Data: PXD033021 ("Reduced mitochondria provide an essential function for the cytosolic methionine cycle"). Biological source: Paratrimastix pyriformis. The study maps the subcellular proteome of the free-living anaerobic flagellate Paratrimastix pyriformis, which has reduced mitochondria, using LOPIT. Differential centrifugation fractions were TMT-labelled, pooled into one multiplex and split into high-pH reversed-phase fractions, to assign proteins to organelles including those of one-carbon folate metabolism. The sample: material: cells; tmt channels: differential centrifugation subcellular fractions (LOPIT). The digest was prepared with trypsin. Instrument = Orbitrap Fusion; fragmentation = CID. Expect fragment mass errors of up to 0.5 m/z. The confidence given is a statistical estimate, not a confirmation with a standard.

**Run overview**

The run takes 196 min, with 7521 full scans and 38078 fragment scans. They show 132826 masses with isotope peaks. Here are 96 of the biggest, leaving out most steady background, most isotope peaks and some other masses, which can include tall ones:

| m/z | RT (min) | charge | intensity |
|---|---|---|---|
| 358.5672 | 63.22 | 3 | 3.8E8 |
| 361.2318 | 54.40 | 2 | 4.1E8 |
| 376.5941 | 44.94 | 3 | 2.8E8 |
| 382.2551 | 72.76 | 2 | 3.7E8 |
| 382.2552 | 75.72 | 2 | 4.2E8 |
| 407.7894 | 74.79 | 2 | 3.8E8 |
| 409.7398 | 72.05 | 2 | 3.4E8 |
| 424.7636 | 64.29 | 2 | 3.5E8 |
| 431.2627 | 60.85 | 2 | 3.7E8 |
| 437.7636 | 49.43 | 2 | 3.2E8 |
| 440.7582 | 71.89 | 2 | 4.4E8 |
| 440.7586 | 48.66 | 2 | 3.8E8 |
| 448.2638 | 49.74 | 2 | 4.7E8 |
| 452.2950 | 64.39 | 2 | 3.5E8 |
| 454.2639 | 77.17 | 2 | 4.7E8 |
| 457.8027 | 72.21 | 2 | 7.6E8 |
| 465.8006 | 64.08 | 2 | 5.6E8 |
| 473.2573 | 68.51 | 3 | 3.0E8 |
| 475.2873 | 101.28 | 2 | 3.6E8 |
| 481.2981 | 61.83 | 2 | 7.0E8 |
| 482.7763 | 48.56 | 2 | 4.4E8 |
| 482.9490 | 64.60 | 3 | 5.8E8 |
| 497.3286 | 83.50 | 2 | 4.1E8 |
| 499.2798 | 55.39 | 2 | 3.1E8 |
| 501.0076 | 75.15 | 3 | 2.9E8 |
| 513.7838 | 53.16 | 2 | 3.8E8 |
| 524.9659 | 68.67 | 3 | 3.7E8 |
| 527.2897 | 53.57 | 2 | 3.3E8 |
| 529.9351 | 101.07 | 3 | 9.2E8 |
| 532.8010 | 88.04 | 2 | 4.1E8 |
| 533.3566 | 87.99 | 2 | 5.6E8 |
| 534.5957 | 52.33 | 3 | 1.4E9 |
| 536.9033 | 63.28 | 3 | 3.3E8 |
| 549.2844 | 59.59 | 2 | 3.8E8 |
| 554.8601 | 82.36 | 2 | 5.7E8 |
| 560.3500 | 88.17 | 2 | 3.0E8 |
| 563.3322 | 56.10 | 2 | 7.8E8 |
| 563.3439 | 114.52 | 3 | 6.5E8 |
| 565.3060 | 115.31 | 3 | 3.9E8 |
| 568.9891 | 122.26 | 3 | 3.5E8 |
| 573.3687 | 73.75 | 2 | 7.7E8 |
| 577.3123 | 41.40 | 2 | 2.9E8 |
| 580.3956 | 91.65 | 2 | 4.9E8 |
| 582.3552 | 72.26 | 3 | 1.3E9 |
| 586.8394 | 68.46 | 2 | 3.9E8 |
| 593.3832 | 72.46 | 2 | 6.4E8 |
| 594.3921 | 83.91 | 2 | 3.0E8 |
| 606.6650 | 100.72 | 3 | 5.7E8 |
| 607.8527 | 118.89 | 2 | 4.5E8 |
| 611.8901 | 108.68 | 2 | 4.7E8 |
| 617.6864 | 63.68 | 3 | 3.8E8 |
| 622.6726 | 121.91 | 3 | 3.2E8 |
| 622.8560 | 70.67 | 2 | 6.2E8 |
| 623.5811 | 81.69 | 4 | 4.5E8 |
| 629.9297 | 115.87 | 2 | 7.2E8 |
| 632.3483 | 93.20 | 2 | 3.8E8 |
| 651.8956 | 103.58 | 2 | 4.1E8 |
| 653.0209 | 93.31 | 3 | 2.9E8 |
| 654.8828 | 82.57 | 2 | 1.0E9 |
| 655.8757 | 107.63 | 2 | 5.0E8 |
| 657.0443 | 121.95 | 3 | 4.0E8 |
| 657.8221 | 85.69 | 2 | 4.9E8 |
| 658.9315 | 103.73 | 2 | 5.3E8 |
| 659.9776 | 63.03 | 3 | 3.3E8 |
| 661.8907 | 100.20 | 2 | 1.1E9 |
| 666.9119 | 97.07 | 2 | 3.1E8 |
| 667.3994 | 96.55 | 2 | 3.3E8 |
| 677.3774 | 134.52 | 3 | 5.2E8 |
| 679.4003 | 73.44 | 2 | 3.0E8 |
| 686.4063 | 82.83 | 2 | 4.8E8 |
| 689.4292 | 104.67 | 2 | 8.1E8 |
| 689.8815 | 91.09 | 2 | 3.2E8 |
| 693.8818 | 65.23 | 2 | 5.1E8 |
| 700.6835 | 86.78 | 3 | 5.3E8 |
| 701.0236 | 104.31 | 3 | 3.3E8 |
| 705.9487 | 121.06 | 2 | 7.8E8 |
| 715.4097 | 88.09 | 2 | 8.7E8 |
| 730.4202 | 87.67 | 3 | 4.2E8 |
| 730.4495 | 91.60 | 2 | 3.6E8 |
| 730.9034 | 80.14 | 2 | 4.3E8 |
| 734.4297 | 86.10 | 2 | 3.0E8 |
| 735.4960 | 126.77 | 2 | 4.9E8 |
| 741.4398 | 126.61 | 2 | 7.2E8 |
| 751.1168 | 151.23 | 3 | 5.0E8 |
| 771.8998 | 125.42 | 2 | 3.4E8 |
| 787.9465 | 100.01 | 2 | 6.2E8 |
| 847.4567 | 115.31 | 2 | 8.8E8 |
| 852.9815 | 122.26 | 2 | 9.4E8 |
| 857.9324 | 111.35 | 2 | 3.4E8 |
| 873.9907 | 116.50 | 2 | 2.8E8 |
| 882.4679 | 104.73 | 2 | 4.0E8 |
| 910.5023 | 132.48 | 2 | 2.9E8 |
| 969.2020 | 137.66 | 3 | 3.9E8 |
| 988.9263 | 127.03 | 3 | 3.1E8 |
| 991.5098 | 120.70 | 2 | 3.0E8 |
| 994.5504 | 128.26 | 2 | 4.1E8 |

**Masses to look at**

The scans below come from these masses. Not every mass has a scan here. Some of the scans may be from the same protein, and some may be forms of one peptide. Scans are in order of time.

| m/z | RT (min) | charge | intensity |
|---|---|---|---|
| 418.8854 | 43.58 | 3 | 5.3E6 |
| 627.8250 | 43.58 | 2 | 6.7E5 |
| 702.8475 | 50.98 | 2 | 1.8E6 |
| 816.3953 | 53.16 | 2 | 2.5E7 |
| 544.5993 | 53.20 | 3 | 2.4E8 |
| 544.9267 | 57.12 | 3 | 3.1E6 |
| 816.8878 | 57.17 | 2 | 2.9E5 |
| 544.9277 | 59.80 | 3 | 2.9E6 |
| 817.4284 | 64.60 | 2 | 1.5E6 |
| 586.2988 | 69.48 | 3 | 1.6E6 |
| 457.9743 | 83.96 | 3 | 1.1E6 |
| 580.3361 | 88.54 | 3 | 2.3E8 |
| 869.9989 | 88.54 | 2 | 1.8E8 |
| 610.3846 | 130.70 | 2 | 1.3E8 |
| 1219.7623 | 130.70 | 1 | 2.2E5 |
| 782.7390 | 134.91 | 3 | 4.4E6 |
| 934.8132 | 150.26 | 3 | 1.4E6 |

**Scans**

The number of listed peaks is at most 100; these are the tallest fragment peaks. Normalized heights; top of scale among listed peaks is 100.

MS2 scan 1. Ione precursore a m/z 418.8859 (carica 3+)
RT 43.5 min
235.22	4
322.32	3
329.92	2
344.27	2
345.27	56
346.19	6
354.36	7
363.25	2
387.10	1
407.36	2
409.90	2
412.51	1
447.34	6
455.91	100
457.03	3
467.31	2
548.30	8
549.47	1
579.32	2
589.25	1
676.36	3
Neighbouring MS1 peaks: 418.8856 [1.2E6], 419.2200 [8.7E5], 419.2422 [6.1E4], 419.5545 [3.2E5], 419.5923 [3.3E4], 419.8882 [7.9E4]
Proposed peptides:
* (+229.16)-DPHQPEFR - 0.99
Peak labels:
| m/z | ion |
|---|---|
| 455.91 | y7++ |
| 345.27 | b1 |
| 548.30 | y4 |
| 354.36 | b4++ |
| 676.36 | y5 |
| 322.32 | y2 |
| 407.36 | y6++ |
| 579.32 | b3 |
| 549.47 | y4 iso1 |

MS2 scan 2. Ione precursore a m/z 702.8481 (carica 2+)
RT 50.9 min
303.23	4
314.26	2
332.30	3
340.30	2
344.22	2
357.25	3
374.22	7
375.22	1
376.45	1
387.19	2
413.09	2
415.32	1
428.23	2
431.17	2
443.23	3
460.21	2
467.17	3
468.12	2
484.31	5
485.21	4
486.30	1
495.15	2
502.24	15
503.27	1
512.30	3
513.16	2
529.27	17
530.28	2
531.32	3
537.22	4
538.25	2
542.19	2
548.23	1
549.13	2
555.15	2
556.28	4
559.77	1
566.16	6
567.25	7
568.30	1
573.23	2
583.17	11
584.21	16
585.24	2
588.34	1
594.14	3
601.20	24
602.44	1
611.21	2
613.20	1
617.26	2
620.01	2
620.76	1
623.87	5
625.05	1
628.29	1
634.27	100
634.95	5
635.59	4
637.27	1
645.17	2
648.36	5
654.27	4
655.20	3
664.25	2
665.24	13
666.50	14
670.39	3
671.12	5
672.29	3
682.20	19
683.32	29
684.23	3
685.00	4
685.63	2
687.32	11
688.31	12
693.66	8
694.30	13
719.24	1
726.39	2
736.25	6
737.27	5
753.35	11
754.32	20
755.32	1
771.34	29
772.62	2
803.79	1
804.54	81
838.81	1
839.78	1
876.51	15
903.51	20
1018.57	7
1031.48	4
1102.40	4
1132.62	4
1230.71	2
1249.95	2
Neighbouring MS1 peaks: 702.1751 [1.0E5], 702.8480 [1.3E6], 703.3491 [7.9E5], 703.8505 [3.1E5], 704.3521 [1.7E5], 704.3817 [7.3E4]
Proposed peptides:
* ASNNDVVAPYAQR - 0.99
Peak labels:
| m/z | ion |
|---|---|
| 634.27 | y5 |
| 804.54 | y7 |
| 683.32 | b7-NH3 |
| 771.34 | b8 |
| 601.20 | b6 |
| 903.51 | y8 |
| 754.32 | b8-NH3 |
| 584.21 | b6-NH3 |
| 502.24 | b5 |
| 688.31 | y6-NH3 |
| 583.17 | b6-H2O |
| 687.32 | y6-H2O |
| 753.35 | b8-H2O |
| 693.66 | parent-H2O++ |
| 1018.57 | y9 |
| 374.22 | y3 |
| 623.87 | y11++ |
| 484.31 | b5-H2O |
| 1031.48 | b10 |
| 303.23 | y2 |
| 537.22 | y4 |
| 1132.62 | y10 |
| 1102.40 | b11 |
| 684.23 | b7-NH3 iso1 |
| 357.25 | y3-NH3 |
| 387.19 | b4 |
| 573.23 | a6 |
| 1230.71 | b12 |
| 585.24 | b6-NH3 iso1 |
| 755.32 | b8-NH3 iso1 |
| 375.22 | y3 iso1 |
| 503.27 | b5 iso1 |

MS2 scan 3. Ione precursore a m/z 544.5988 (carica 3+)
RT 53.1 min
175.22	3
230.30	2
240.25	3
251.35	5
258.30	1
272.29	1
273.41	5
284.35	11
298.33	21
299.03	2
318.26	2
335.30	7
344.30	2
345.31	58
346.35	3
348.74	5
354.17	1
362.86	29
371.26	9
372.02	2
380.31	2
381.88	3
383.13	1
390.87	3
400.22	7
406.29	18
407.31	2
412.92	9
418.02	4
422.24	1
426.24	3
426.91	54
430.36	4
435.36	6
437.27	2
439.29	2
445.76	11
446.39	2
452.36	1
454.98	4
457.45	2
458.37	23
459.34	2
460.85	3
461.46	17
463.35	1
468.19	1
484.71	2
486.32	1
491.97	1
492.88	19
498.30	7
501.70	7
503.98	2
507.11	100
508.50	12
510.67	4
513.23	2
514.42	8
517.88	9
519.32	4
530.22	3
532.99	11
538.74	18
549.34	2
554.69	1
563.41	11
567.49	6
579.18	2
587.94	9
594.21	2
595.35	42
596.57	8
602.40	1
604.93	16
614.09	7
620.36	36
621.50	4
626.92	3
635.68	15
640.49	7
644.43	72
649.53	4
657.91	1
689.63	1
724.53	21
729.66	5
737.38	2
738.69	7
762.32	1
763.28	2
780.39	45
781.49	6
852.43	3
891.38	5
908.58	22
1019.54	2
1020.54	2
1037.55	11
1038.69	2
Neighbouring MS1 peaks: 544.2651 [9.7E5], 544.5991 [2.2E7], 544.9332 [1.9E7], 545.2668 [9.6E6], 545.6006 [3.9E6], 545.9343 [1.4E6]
Proposed peptides:
* (+229.16)-DIHEQC(+57.02)LTAC(+57.02)R - 0.99
Peak labels:
| m/z | ion |
|---|---|
| 507.11 | b6++ |
| 644.43 | y10++ |
| 345.31 | b1 |
| 426.91 | b5++ |
| 780.39 | y6 |
| 595.35 | b3 |
| 620.36 | y5 |
| 362.86 | b4++ |
| 458.37 | b2 |
| 908.58 | y7 |
| 298.33 | b3++ |
| 724.53 | b4 |
| 538.74 | parent-H2O+++ |
| 406.29 | y3 |
| 604.93 | b8-H2O++ |
| 563.41 | b7++ |
| 1037.55 | y8 |
| 445.76 | y7-H2O++ |
| 587.94 | y9++ |
| 614.09 | b8++ |
| 335.30 | y2 |
| 567.49 | a3 |
| 781.49 | y6 iso1 |
| 729.66 | b10++ |
| 519.32 | y8++ |
| 454.98 | y7++ |
| 621.50 | y5 iso1 |
| 649.53 | b9++ |
| 430.36 | a2 |
| 852.43 | b5 |
| 390.87 | y6++ |
| 175.22 | y1 |
| 459.34 | b2 iso1 |
| 1038.69 | y8 iso1 |
| 1020.54 | y8-NH3 |
| 407.31 | y3 iso1 |

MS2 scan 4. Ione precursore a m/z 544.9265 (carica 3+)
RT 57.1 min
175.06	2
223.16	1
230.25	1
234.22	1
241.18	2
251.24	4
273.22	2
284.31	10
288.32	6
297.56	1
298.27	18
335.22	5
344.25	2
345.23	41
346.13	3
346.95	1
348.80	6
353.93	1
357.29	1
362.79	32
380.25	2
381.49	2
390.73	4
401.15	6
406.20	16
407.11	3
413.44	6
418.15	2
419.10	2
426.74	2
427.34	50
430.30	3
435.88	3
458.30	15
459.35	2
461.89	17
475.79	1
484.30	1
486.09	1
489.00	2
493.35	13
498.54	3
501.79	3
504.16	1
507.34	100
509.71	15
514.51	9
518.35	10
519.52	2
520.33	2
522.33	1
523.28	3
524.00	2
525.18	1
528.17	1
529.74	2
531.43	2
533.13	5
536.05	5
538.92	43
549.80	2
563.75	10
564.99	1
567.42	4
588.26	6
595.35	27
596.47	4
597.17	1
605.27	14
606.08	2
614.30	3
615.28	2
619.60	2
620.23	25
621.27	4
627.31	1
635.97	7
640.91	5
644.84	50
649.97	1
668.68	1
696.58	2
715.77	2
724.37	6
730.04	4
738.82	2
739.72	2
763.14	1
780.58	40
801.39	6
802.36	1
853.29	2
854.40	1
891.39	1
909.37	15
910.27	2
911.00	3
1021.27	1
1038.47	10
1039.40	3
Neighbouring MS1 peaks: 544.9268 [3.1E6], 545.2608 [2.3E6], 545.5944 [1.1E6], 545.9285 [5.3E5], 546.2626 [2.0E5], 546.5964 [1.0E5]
Compared with scan 3, this peptide measures about 0.98 Da heavier. The peaks in common include that scan's b8++, b10++, y2, y3, y5, y6++, y9++ and y10++.
Proposed peptides:
* (+229.16)-DIHEQ(+0.98)C(+57.02)LTAC(+57.02)R - 0.99
Peak labels:
| m/z | ion |
|---|---|
| 507.34 | y4 or b6++ |
| 427.34 | b5++ |
| 644.84 | y10++ |
| 538.92 | parent-H2O+++ |
| 345.23 | b1 |
| 362.79 | b4++ |
| 595.35 | b3 |
| 620.23 | y5 |
| 298.27 | b3++ |
| 406.20 | y3 |
| 909.37 | y7 |
| 458.30 | b2 |
| 605.27 | b8-H2O++ |
| 1038.47 | y8 |
| 563.75 | b7++ |
| 724.37 | b4 |
| 588.26 | y9++ |
| 335.22 | y2 |
| 390.73 | y6++ |
| 621.27 | y5 iso1 |
| 567.42 | a3 |
| 730.04 | b10++ |
| 596.47 | b3 iso1 |
| 614.30 | b8++ |
| 1039.40 | y8 iso1 |
| 407.11 | y3 iso1 |
| 459.35 | b2 iso1 |
| 910.27 | y7 iso1 |

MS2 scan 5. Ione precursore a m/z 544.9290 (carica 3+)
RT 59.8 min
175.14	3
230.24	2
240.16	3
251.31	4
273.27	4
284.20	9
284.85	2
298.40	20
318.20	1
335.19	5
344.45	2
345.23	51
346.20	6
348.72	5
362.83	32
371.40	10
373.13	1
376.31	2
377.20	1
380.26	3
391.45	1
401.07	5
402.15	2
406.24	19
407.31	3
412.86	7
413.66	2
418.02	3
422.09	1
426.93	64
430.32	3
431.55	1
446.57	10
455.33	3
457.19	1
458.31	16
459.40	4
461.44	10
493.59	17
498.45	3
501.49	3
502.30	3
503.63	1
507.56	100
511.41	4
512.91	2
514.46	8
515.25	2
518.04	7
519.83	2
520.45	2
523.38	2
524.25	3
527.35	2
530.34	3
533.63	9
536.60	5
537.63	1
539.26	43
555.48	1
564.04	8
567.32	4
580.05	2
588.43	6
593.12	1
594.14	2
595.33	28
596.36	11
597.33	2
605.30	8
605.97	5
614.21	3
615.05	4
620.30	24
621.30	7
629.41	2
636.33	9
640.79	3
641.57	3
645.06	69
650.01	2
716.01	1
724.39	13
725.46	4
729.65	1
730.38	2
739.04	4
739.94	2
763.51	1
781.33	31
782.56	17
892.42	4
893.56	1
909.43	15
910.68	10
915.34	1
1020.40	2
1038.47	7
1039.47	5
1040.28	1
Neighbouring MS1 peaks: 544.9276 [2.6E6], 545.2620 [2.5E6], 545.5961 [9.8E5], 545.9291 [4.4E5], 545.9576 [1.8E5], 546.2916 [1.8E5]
Same precursor as scan 4, but 3 min later. The peaks in common include scan 4's b7++, y2, y3, y5, y7, y8, y9++ and y10++.
Proposed peptides:
* (+229.16)-DIHEQ(+0.98)C(+57.02)LTAC(+57.02)R - 0.55
* other - 0.45
Peak labels:
| m/z | ion |
|---|---|
| 507.56 | b6++ |
| 645.06 | y10++ |
| 426.93 | b5++ |
| 345.23 | b1 |
| 539.26 | parent-H2O+++ |
| 362.83 | b4++ |
| 595.33 | b3 |
| 620.30 | y5 |
| 298.40 | b3++ |
| 406.24 | y3 |
| 458.31 | b2 |
| 909.43 | y7 |
| 724.39 | b4 |
| 596.36 | b3 iso1 |
| 564.04 | b7++ |
| 605.30 | b8-H2O++ |
| 621.30 | y5 iso1 |
| 1038.47 | y8 |
| 588.43 | y9++ |
| 335.19 | y2 |
| 1039.47 | y8 iso1 |
| 567.32 | a3 |
| 725.46 | b4 iso1 |
| 459.40 | b2 iso1 |
| 892.42 | y7-NH3 |
| 175.14 | y1 |
| 407.31 | y3 iso1 |
| 455.33 | y7++ |
| 519.83 | y8++ |
| 650.01 | b9++ |
| 893.56 | y7-NH3 iso1 |

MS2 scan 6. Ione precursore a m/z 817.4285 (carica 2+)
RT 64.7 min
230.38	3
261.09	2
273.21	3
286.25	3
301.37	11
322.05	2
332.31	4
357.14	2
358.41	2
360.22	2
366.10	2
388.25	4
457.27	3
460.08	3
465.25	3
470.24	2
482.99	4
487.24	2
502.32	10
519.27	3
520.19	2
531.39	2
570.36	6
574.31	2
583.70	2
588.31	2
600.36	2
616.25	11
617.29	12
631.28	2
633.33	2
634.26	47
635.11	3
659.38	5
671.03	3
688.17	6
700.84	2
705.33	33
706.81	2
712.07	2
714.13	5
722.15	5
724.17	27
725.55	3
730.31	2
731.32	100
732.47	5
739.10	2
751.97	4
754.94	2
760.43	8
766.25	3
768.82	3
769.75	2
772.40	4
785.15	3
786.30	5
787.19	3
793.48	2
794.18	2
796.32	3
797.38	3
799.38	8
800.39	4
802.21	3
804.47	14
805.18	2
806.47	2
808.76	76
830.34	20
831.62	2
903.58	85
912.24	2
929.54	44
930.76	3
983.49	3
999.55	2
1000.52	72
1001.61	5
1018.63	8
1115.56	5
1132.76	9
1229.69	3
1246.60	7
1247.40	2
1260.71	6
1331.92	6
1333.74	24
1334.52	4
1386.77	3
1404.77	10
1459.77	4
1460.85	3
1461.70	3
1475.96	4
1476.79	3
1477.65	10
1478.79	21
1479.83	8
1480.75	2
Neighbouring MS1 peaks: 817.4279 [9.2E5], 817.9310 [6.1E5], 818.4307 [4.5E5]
Against scan 2, the neutral mass is about 229.16 Da heavier. Recurring here: that scan's y5, y7, y8, y9 and y10. Moved by the same mass: scan 2's b4 to 616.25, b5 to 731.32, b6 to 830.34, b8 to 1000.52, b10 to 1260.71.
Proposed peptides:
* (+229.16)-ASNNDVVAPYAQR - 0.99
Peak labels:
| m/z | ion |
|---|---|
| 731.32 | b5 |
| 903.58 | y8 |
| 808.76 | parent-H2O++ |
| 1000.52 | b8 |
| 634.26 | y5 |
| 929.54 | b7 |
| 705.33 | y6 |
| 1333.74 | y12 |
| 830.34 | b6 |
| 804.47 | y7 |
| 617.29 | y5-NH3 |
| 301.37 | b1 |
| 616.25 | b4 |
| 502.32 | b3 |
| 1132.76 | y10 |
| 1018.63 | y9 |
| 1246.60 | y11 |
| 1260.71 | b10 |
| 1115.56 | y10-NH3 |
| 732.47 | b5 iso1 |
| 388.25 | b2 |
| 1459.77 | b12 |
| 273.21 | a1 |
| 635.11 | y5 iso1 |
| 1460.85 | b12 iso1 |
| 983.49 | b8-NH3 |
| 286.25 | y2-NH3 |
| 1229.69 | y11-NH3 |
| 519.27 | y4-H2O |

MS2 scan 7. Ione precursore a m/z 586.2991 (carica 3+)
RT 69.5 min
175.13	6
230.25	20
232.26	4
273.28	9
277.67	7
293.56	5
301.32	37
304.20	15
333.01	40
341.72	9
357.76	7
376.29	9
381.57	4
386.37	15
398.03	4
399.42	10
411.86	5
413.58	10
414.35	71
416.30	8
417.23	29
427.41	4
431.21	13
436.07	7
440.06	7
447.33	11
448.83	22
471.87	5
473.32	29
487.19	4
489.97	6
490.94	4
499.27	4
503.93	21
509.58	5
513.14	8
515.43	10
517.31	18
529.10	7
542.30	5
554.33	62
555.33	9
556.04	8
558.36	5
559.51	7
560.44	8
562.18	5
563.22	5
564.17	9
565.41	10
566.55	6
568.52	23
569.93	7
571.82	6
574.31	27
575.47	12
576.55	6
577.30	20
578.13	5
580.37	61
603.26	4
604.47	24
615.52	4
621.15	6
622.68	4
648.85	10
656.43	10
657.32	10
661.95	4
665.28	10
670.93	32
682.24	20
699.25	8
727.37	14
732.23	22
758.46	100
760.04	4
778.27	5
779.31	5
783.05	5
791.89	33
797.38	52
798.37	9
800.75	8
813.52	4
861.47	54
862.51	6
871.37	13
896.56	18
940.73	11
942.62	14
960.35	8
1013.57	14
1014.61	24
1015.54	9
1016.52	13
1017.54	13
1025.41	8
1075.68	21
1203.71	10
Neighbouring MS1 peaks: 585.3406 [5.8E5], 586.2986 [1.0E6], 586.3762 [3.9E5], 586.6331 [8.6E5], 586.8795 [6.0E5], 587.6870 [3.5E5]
Proposed peptides:
* (+229.16)-WTSQEVDQHLQ(+0.98)R - 0.99
Peak labels:
| m/z | ion |
|---|---|
| 414.35 | y10+++ |
| 554.33 | y4 |
| 580.37 | parent-H2O+++ |
| 861.47 | b5 |
| 797.38 | y6 |
| 791.89 | b11++ |
| 670.93 | b9++ |
| 417.23 | y3 |
| 604.47 | b3 |
| 732.23 | b4 |
| 448.83 | y7++ |
| 1075.68 | b7 |
| 577.30 | y9++ |
| 682.24 | y5 |
| 896.56 | y7 |
| 517.31 | b2 |
| 304.20 | y2 |
| 727.37 | b10++ |
| 399.42 | y6++ |
| 665.28 | y5-NH3 |
| 1203.71 | b8 |
| 798.37 | y6 iso1 |
| 555.33 | y4 iso1 |
| 341.72 | y5++ |
| 1025.41 | y8 |
| 960.35 | b6 |
| 416.30 | b1 |
| 175.13 | y1 |
| 862.51 | b5 iso1 |
| 499.27 | b2-H2O |

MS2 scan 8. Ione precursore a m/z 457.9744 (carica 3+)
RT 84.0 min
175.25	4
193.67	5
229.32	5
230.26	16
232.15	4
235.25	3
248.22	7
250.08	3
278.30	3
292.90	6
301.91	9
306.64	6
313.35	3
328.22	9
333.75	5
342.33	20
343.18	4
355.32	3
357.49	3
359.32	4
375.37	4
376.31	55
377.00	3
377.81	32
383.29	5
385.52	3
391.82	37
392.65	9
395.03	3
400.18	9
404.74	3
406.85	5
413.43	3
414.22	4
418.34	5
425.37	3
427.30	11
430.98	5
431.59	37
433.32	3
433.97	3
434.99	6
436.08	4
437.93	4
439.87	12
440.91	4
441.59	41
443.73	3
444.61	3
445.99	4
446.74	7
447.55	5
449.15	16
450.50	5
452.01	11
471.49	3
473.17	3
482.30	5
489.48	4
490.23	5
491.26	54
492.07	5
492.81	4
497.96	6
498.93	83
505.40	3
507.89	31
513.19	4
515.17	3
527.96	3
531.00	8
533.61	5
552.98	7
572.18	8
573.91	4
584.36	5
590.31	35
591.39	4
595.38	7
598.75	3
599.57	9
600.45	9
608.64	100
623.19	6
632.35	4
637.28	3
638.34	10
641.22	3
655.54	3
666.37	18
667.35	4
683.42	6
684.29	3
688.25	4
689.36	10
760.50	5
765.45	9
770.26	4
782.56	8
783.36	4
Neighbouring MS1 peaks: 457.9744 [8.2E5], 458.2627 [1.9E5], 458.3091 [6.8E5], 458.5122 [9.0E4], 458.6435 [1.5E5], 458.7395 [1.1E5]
Proposed peptides:
* (+229.16)-RLLAVVDK(+229.16) - 0.99
Peak labels:
| m/z | ion |
|---|---|
| 498.93 | b7++ |
| 376.31 | y1 |
| 491.26 | y2 |
| 441.59 | b6++ |
| 391.82 | b5++ |
| 590.31 | y3 |
| 342.33 | b4++ |
| 666.37 | b4-NH3 |
| 452.01 | parent-H2O+++ |
| 689.36 | y4 |
| 765.45 | b5-NH3 |
| 782.56 | b5 |
| 683.42 | b4 |
| 584.36 | a3 |
| 492.07 | y2 iso1 |
| 760.50 | y5 |
| 591.39 | y3 iso1 |
| 667.35 | b4-NH3 iso1 |
| 783.36 | b5 iso1 |
| 684.29 | b4 iso1 |

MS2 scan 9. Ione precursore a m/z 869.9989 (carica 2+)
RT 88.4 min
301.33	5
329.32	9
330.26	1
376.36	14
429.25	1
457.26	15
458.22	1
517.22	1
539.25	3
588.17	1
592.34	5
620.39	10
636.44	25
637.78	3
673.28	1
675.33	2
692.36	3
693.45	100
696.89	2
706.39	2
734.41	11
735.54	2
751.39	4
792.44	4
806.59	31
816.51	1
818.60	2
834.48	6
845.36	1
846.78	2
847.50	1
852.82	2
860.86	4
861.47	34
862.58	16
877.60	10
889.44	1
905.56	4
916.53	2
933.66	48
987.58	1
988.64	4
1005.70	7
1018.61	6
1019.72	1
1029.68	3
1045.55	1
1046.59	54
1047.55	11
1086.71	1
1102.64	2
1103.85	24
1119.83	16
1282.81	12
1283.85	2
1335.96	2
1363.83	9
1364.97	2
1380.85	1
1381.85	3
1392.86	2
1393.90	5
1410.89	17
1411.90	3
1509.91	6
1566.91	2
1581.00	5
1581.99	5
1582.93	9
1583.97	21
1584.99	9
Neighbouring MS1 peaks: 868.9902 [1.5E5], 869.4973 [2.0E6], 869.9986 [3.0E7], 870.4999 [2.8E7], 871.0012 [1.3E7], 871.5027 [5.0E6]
Proposed peptides:
* (+229.16)-VQYNQAIGPYK(+229.16) - 0.99
Peak labels:
| m/z | ion |
|---|---|
| 693.45 | y4 |
| 1046.59 | b7 |
| 933.66 | b6 |
| 861.47 | parent-H2O++ |
| 806.59 | y5 |
| 636.44 | y3 |
| 1103.85 | b8 |
| 1410.89 | y10 |
| 862.58 | b5 |
| 1119.83 | y8 |
| 457.26 | b2 |
| 376.36 | y1 |
| 1282.81 | y9 |
| 734.41 | b4 |
| 1047.55 | b7 iso1 |
| 877.60 | y6 |
| 620.39 | b3 |
| 329.32 | b1 |
| 1363.83 | b10 |
| 1005.70 | y7 |
| 1018.61 | a7 |
| 834.48 | a5 |
| 1393.90 | y10-NH3 |
| 592.34 | a3 |
| 301.33 | a1 |
| 988.64 | y7-NH3 |
| 905.56 | a6 |
| 1029.68 | b7-NH3 |
| 1411.90 | y10 iso1 |
| 1102.64 | y8-NH3 |
| 916.53 | b6-NH3 |
| 1364.97 | b10 iso1 |
| 735.54 | b4 iso1 |
| 1283.85 | y9 iso1 |
| 1086.71 | b8-NH3 |
| 458.22 | b2 iso1 |

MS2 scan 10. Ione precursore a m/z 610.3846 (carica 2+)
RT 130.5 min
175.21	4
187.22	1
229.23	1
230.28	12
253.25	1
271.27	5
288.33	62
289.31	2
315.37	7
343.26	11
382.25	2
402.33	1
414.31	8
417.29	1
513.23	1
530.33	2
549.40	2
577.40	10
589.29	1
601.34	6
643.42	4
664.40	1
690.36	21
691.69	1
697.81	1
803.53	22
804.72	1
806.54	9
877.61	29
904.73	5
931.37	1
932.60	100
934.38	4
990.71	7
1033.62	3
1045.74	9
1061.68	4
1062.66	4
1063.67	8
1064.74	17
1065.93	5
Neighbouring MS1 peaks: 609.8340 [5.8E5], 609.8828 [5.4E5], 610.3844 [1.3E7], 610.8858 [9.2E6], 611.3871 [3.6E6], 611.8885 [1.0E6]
Proposed peptides:
* (+229.16)-IAYLLEIR - 0.99
Peak labels:
| m/z | ion |
|---|---|
| 932.60 | b6 |
| 288.33 | y2 |
| 877.61 | y7 |
| 803.53 | b5 |
| 690.36 | b4 |
| 343.26 | b1 |
| 577.40 | b3 |
| 806.54 | y6 |
| 1045.74 | b7 |
| 414.31 | b2 |
| 315.37 | a1 |
| 601.34 | parent-H2O++ |
| 904.73 | a6 |
| 271.27 | y2-NH3 |
| 643.42 | y5 |
| 175.21 | y1 |
| 530.33 | y4 |
| 549.40 | a3 |
| 417.29 | y3 |
| 804.72 | b5 iso1 |

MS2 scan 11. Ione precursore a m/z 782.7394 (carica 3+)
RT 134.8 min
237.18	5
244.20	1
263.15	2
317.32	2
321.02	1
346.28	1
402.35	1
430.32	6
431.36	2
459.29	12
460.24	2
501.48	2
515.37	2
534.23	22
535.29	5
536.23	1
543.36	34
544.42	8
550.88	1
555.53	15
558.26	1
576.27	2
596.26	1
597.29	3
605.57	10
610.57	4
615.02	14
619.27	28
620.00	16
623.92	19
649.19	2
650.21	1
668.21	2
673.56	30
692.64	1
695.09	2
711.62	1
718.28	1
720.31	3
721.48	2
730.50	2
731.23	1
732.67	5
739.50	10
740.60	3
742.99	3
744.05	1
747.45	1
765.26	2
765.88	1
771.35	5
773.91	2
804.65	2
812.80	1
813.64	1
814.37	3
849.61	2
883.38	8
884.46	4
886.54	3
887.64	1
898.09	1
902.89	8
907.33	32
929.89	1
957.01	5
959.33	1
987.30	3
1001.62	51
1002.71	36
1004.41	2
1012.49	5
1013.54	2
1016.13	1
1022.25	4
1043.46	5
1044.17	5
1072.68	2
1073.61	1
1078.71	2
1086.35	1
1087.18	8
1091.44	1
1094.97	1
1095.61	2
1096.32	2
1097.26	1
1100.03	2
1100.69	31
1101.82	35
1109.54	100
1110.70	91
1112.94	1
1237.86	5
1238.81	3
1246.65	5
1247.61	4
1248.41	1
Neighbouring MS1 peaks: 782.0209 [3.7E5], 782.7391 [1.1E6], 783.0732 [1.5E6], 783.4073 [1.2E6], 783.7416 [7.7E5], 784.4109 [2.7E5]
Proposed peptides:
* (+229.16)-SLIPVFDVHPEYADVMER - 0.99
Peak labels:
| m/z | ion |
|---|---|
| 1109.54 | y9 |
| 1001.62 | b7 |
| 1002.71 | b7 iso1 |
| 543.36 | b3 |
| 907.33 | b14++ |
| 1100.69 | b8 |
| 673.56 | y11++ |
| 619.27 | b9++ |
| 534.23 | y4 |
| 623.92 | y10++ |
| 555.53 | y9++ |
| 615.02 | y10-H2O++ |
| 739.50 | b5 |
| 902.89 | y15++ |
| 544.42 | b3 iso1 |
| 883.38 | y7 |
| 430.32 | b2 |
| 1246.65 | y10 |
| 1012.49 | y8 |
| 535.29 | y4 iso1 |
| 1237.86 | b9 |
| 732.67 | b11++ |
| 1247.61 | y10 iso1 |
| 1022.25 | b16++ |
| 884.46 | y7 iso1 |
| 1238.81 | b9 iso1 |
| 720.31 | y6 |
| 740.60 | b5 iso1 |
| 886.54 | b6 |
| 849.61 | b13++ |
| 1013.54 | y8 iso1 |
| 649.19 | y5 |
| 515.37 | a3 |
| 431.36 | b2 iso1 |
| 887.64 | b6 iso1 |

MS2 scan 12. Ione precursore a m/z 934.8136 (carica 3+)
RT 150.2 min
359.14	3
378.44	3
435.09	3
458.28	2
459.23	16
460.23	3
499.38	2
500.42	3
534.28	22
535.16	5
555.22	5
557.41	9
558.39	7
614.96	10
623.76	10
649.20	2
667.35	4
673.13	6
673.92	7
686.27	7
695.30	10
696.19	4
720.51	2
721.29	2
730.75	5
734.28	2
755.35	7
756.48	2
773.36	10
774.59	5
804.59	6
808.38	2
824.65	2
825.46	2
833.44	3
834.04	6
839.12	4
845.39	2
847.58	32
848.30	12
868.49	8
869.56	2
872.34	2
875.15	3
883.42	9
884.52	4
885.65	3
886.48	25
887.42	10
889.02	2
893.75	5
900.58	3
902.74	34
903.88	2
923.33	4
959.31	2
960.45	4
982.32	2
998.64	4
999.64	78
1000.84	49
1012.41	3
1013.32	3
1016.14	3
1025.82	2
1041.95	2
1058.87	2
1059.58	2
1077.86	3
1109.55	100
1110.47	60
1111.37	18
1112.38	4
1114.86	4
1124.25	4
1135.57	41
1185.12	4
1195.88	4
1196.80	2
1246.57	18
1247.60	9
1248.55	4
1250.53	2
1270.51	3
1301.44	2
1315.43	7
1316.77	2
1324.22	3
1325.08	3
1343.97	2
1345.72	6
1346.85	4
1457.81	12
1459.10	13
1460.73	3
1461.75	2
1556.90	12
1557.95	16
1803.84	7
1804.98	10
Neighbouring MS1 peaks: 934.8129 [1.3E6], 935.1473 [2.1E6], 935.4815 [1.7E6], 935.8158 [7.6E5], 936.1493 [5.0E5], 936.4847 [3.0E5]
Relative to scan 11, the neutral mass is about 456.22 Da heavier. The peaks in common include that scan's y4, y7, y8, y9, y10, y10++ and y15++. Shifted by that mass: that scan's b2 to 886.48 (b6 here), b3 to 999.64 (b7 here), b5 to 1195.88 (b9 here), b7 to 1457.81 (b11 here), b8 to 1556.90 (b12 here).
Proposed peptides:
* (+229.16)-EVVESLIPVFDVHPEYADVMER - 0.99
Peak labels:
| m/z | ion |
|---|---|
| 1109.55 | y9 |
| 999.64 | b7 |
| 1110.47 | y9 iso1 |
| 1000.84 | b7 iso1 |
| 1135.57 | b18++ |
| 902.74 | y15++ |
| 847.58 | b13++ |
| 886.48 | b6 |
| 534.28 | y4 |
| 1246.57 | y10 |
| 1457.81 | b11 |
| 1556.90 | b12 |
| 887.42 | b6 iso1 |
| 623.76 | y10++ |
| 773.36 | b5 |
| 557.41 | b3 |
| 883.42 | y7 |
| 1247.60 | y10 iso1 |
| 868.49 | b6-H2O |
| 1803.84 | y15 |
| 804.59 | y13++ |
| 1345.72 | y11 |
| 730.75 | y12++ |
| 535.16 | y4 iso1 |
| 1195.88 | b9 |
| 884.52 | y7 iso1 |
| 960.45 | b15++ |
| 1346.85 | y11 iso1 |
| 1012.41 | y8 |
| 1460.73 | y12 |
| 359.14 | b1 |
| 1196.80 | b9 iso1 |
| 458.28 | b2 |
| 1461.75 | y12 iso1 |
| 869.56 | b6-H2O iso1 |

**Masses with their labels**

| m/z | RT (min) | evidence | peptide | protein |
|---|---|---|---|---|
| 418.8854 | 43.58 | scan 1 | (+229.16)-DPHQPEFR | Glutamate dehydrogenase (A0ABQ8UHX7) |
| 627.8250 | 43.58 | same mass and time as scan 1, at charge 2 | (+229.16)-DPHQPEFR | Glutamate dehydrogenase (A0ABQ8UHX7) |
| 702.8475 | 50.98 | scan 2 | ASNNDVVAPYAQR | a variant or close relative of Glutamate dehydrogenase (A0ABQ8UHX7) |
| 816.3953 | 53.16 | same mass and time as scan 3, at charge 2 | (+229.16)-DIHEQC(+57.02)LTAC(+57.02)R | a variant or close relative of Glutamate dehydrogenase (A0ABQ8UHX7) |
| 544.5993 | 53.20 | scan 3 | (+229.16)-DIHEQC(+57.02)LTAC(+57.02)R | a variant or close relative of Glutamate dehydrogenase (A0ABQ8UHX7) |
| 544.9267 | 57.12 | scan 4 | (+229.16)-DIHEQ(+0.98)C(+57.02)LTAC(+57.02)R | a variant or close relative of Glutamate dehydrogenase (A0ABQ8UHX7) |
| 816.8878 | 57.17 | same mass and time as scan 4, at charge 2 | (+229.16)-DIHEQ(+0.98)C(+57.02)LTAC(+57.02)R | a variant or close relative of Glutamate dehydrogenase (A0ABQ8UHX7) |
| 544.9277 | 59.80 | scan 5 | (+229.16)-DIHEQ(+0.98)C(+57.02)LTAC(+57.02)R (uncertain) | a variant or close relative of Glutamate dehydrogenase (A0ABQ8UHX7), if the peptide is right |
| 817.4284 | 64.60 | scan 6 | (+229.16)-ASNNDVVAPYAQR | a variant or close relative of Glutamate dehydrogenase (A0ABQ8UHX7) |
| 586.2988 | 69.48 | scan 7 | (+229.16)-WTSQEVDQHLQ(+0.98)R | a variant or close relative of Glutamate dehydrogenase (A0ABQ8UHX7) |
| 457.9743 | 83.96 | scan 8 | (+229.16)-RLLAVVDK(+229.16) | Glutamate dehydrogenase (A0ABQ8UHX7) |
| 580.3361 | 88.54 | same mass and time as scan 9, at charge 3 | (+229.16)-VQYNQAIGPYK(+229.16) | Glutamate dehydrogenase (A0ABQ8UHX7) |
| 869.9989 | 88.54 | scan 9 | (+229.16)-VQYNQAIGPYK(+229.16) | Glutamate dehydrogenase (A0ABQ8UHX7) |
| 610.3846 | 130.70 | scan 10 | (+229.16)-IAYLLEIR | a variant or close relative of Glutamate dehydrogenase (A0ABQ8UHX7) |
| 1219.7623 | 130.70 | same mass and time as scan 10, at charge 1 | (+229.16)-IAYLLEIR | a variant or close relative of Glutamate dehydrogenase (A0ABQ8UHX7) |
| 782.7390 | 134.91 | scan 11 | (+229.16)-SLIPVFDVHPEYADVMER | Glutamate dehydrogenase (A0ABQ8UHX7) |
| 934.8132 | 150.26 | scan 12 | (+229.16)-EVVESLIPVFDVHPEYADVMER | Glutamate dehydrogenase (A0ABQ8UHX7) |

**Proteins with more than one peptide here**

- Scans 1, 2, 3, 4, 6, 7, 8, 9, 10, 11 and 12: 9 peptides of Glutamate dehydrogenase (PAPYR_6291, A0ABQ8UHX7) or of its close relatives. Scan 5 may belong here too.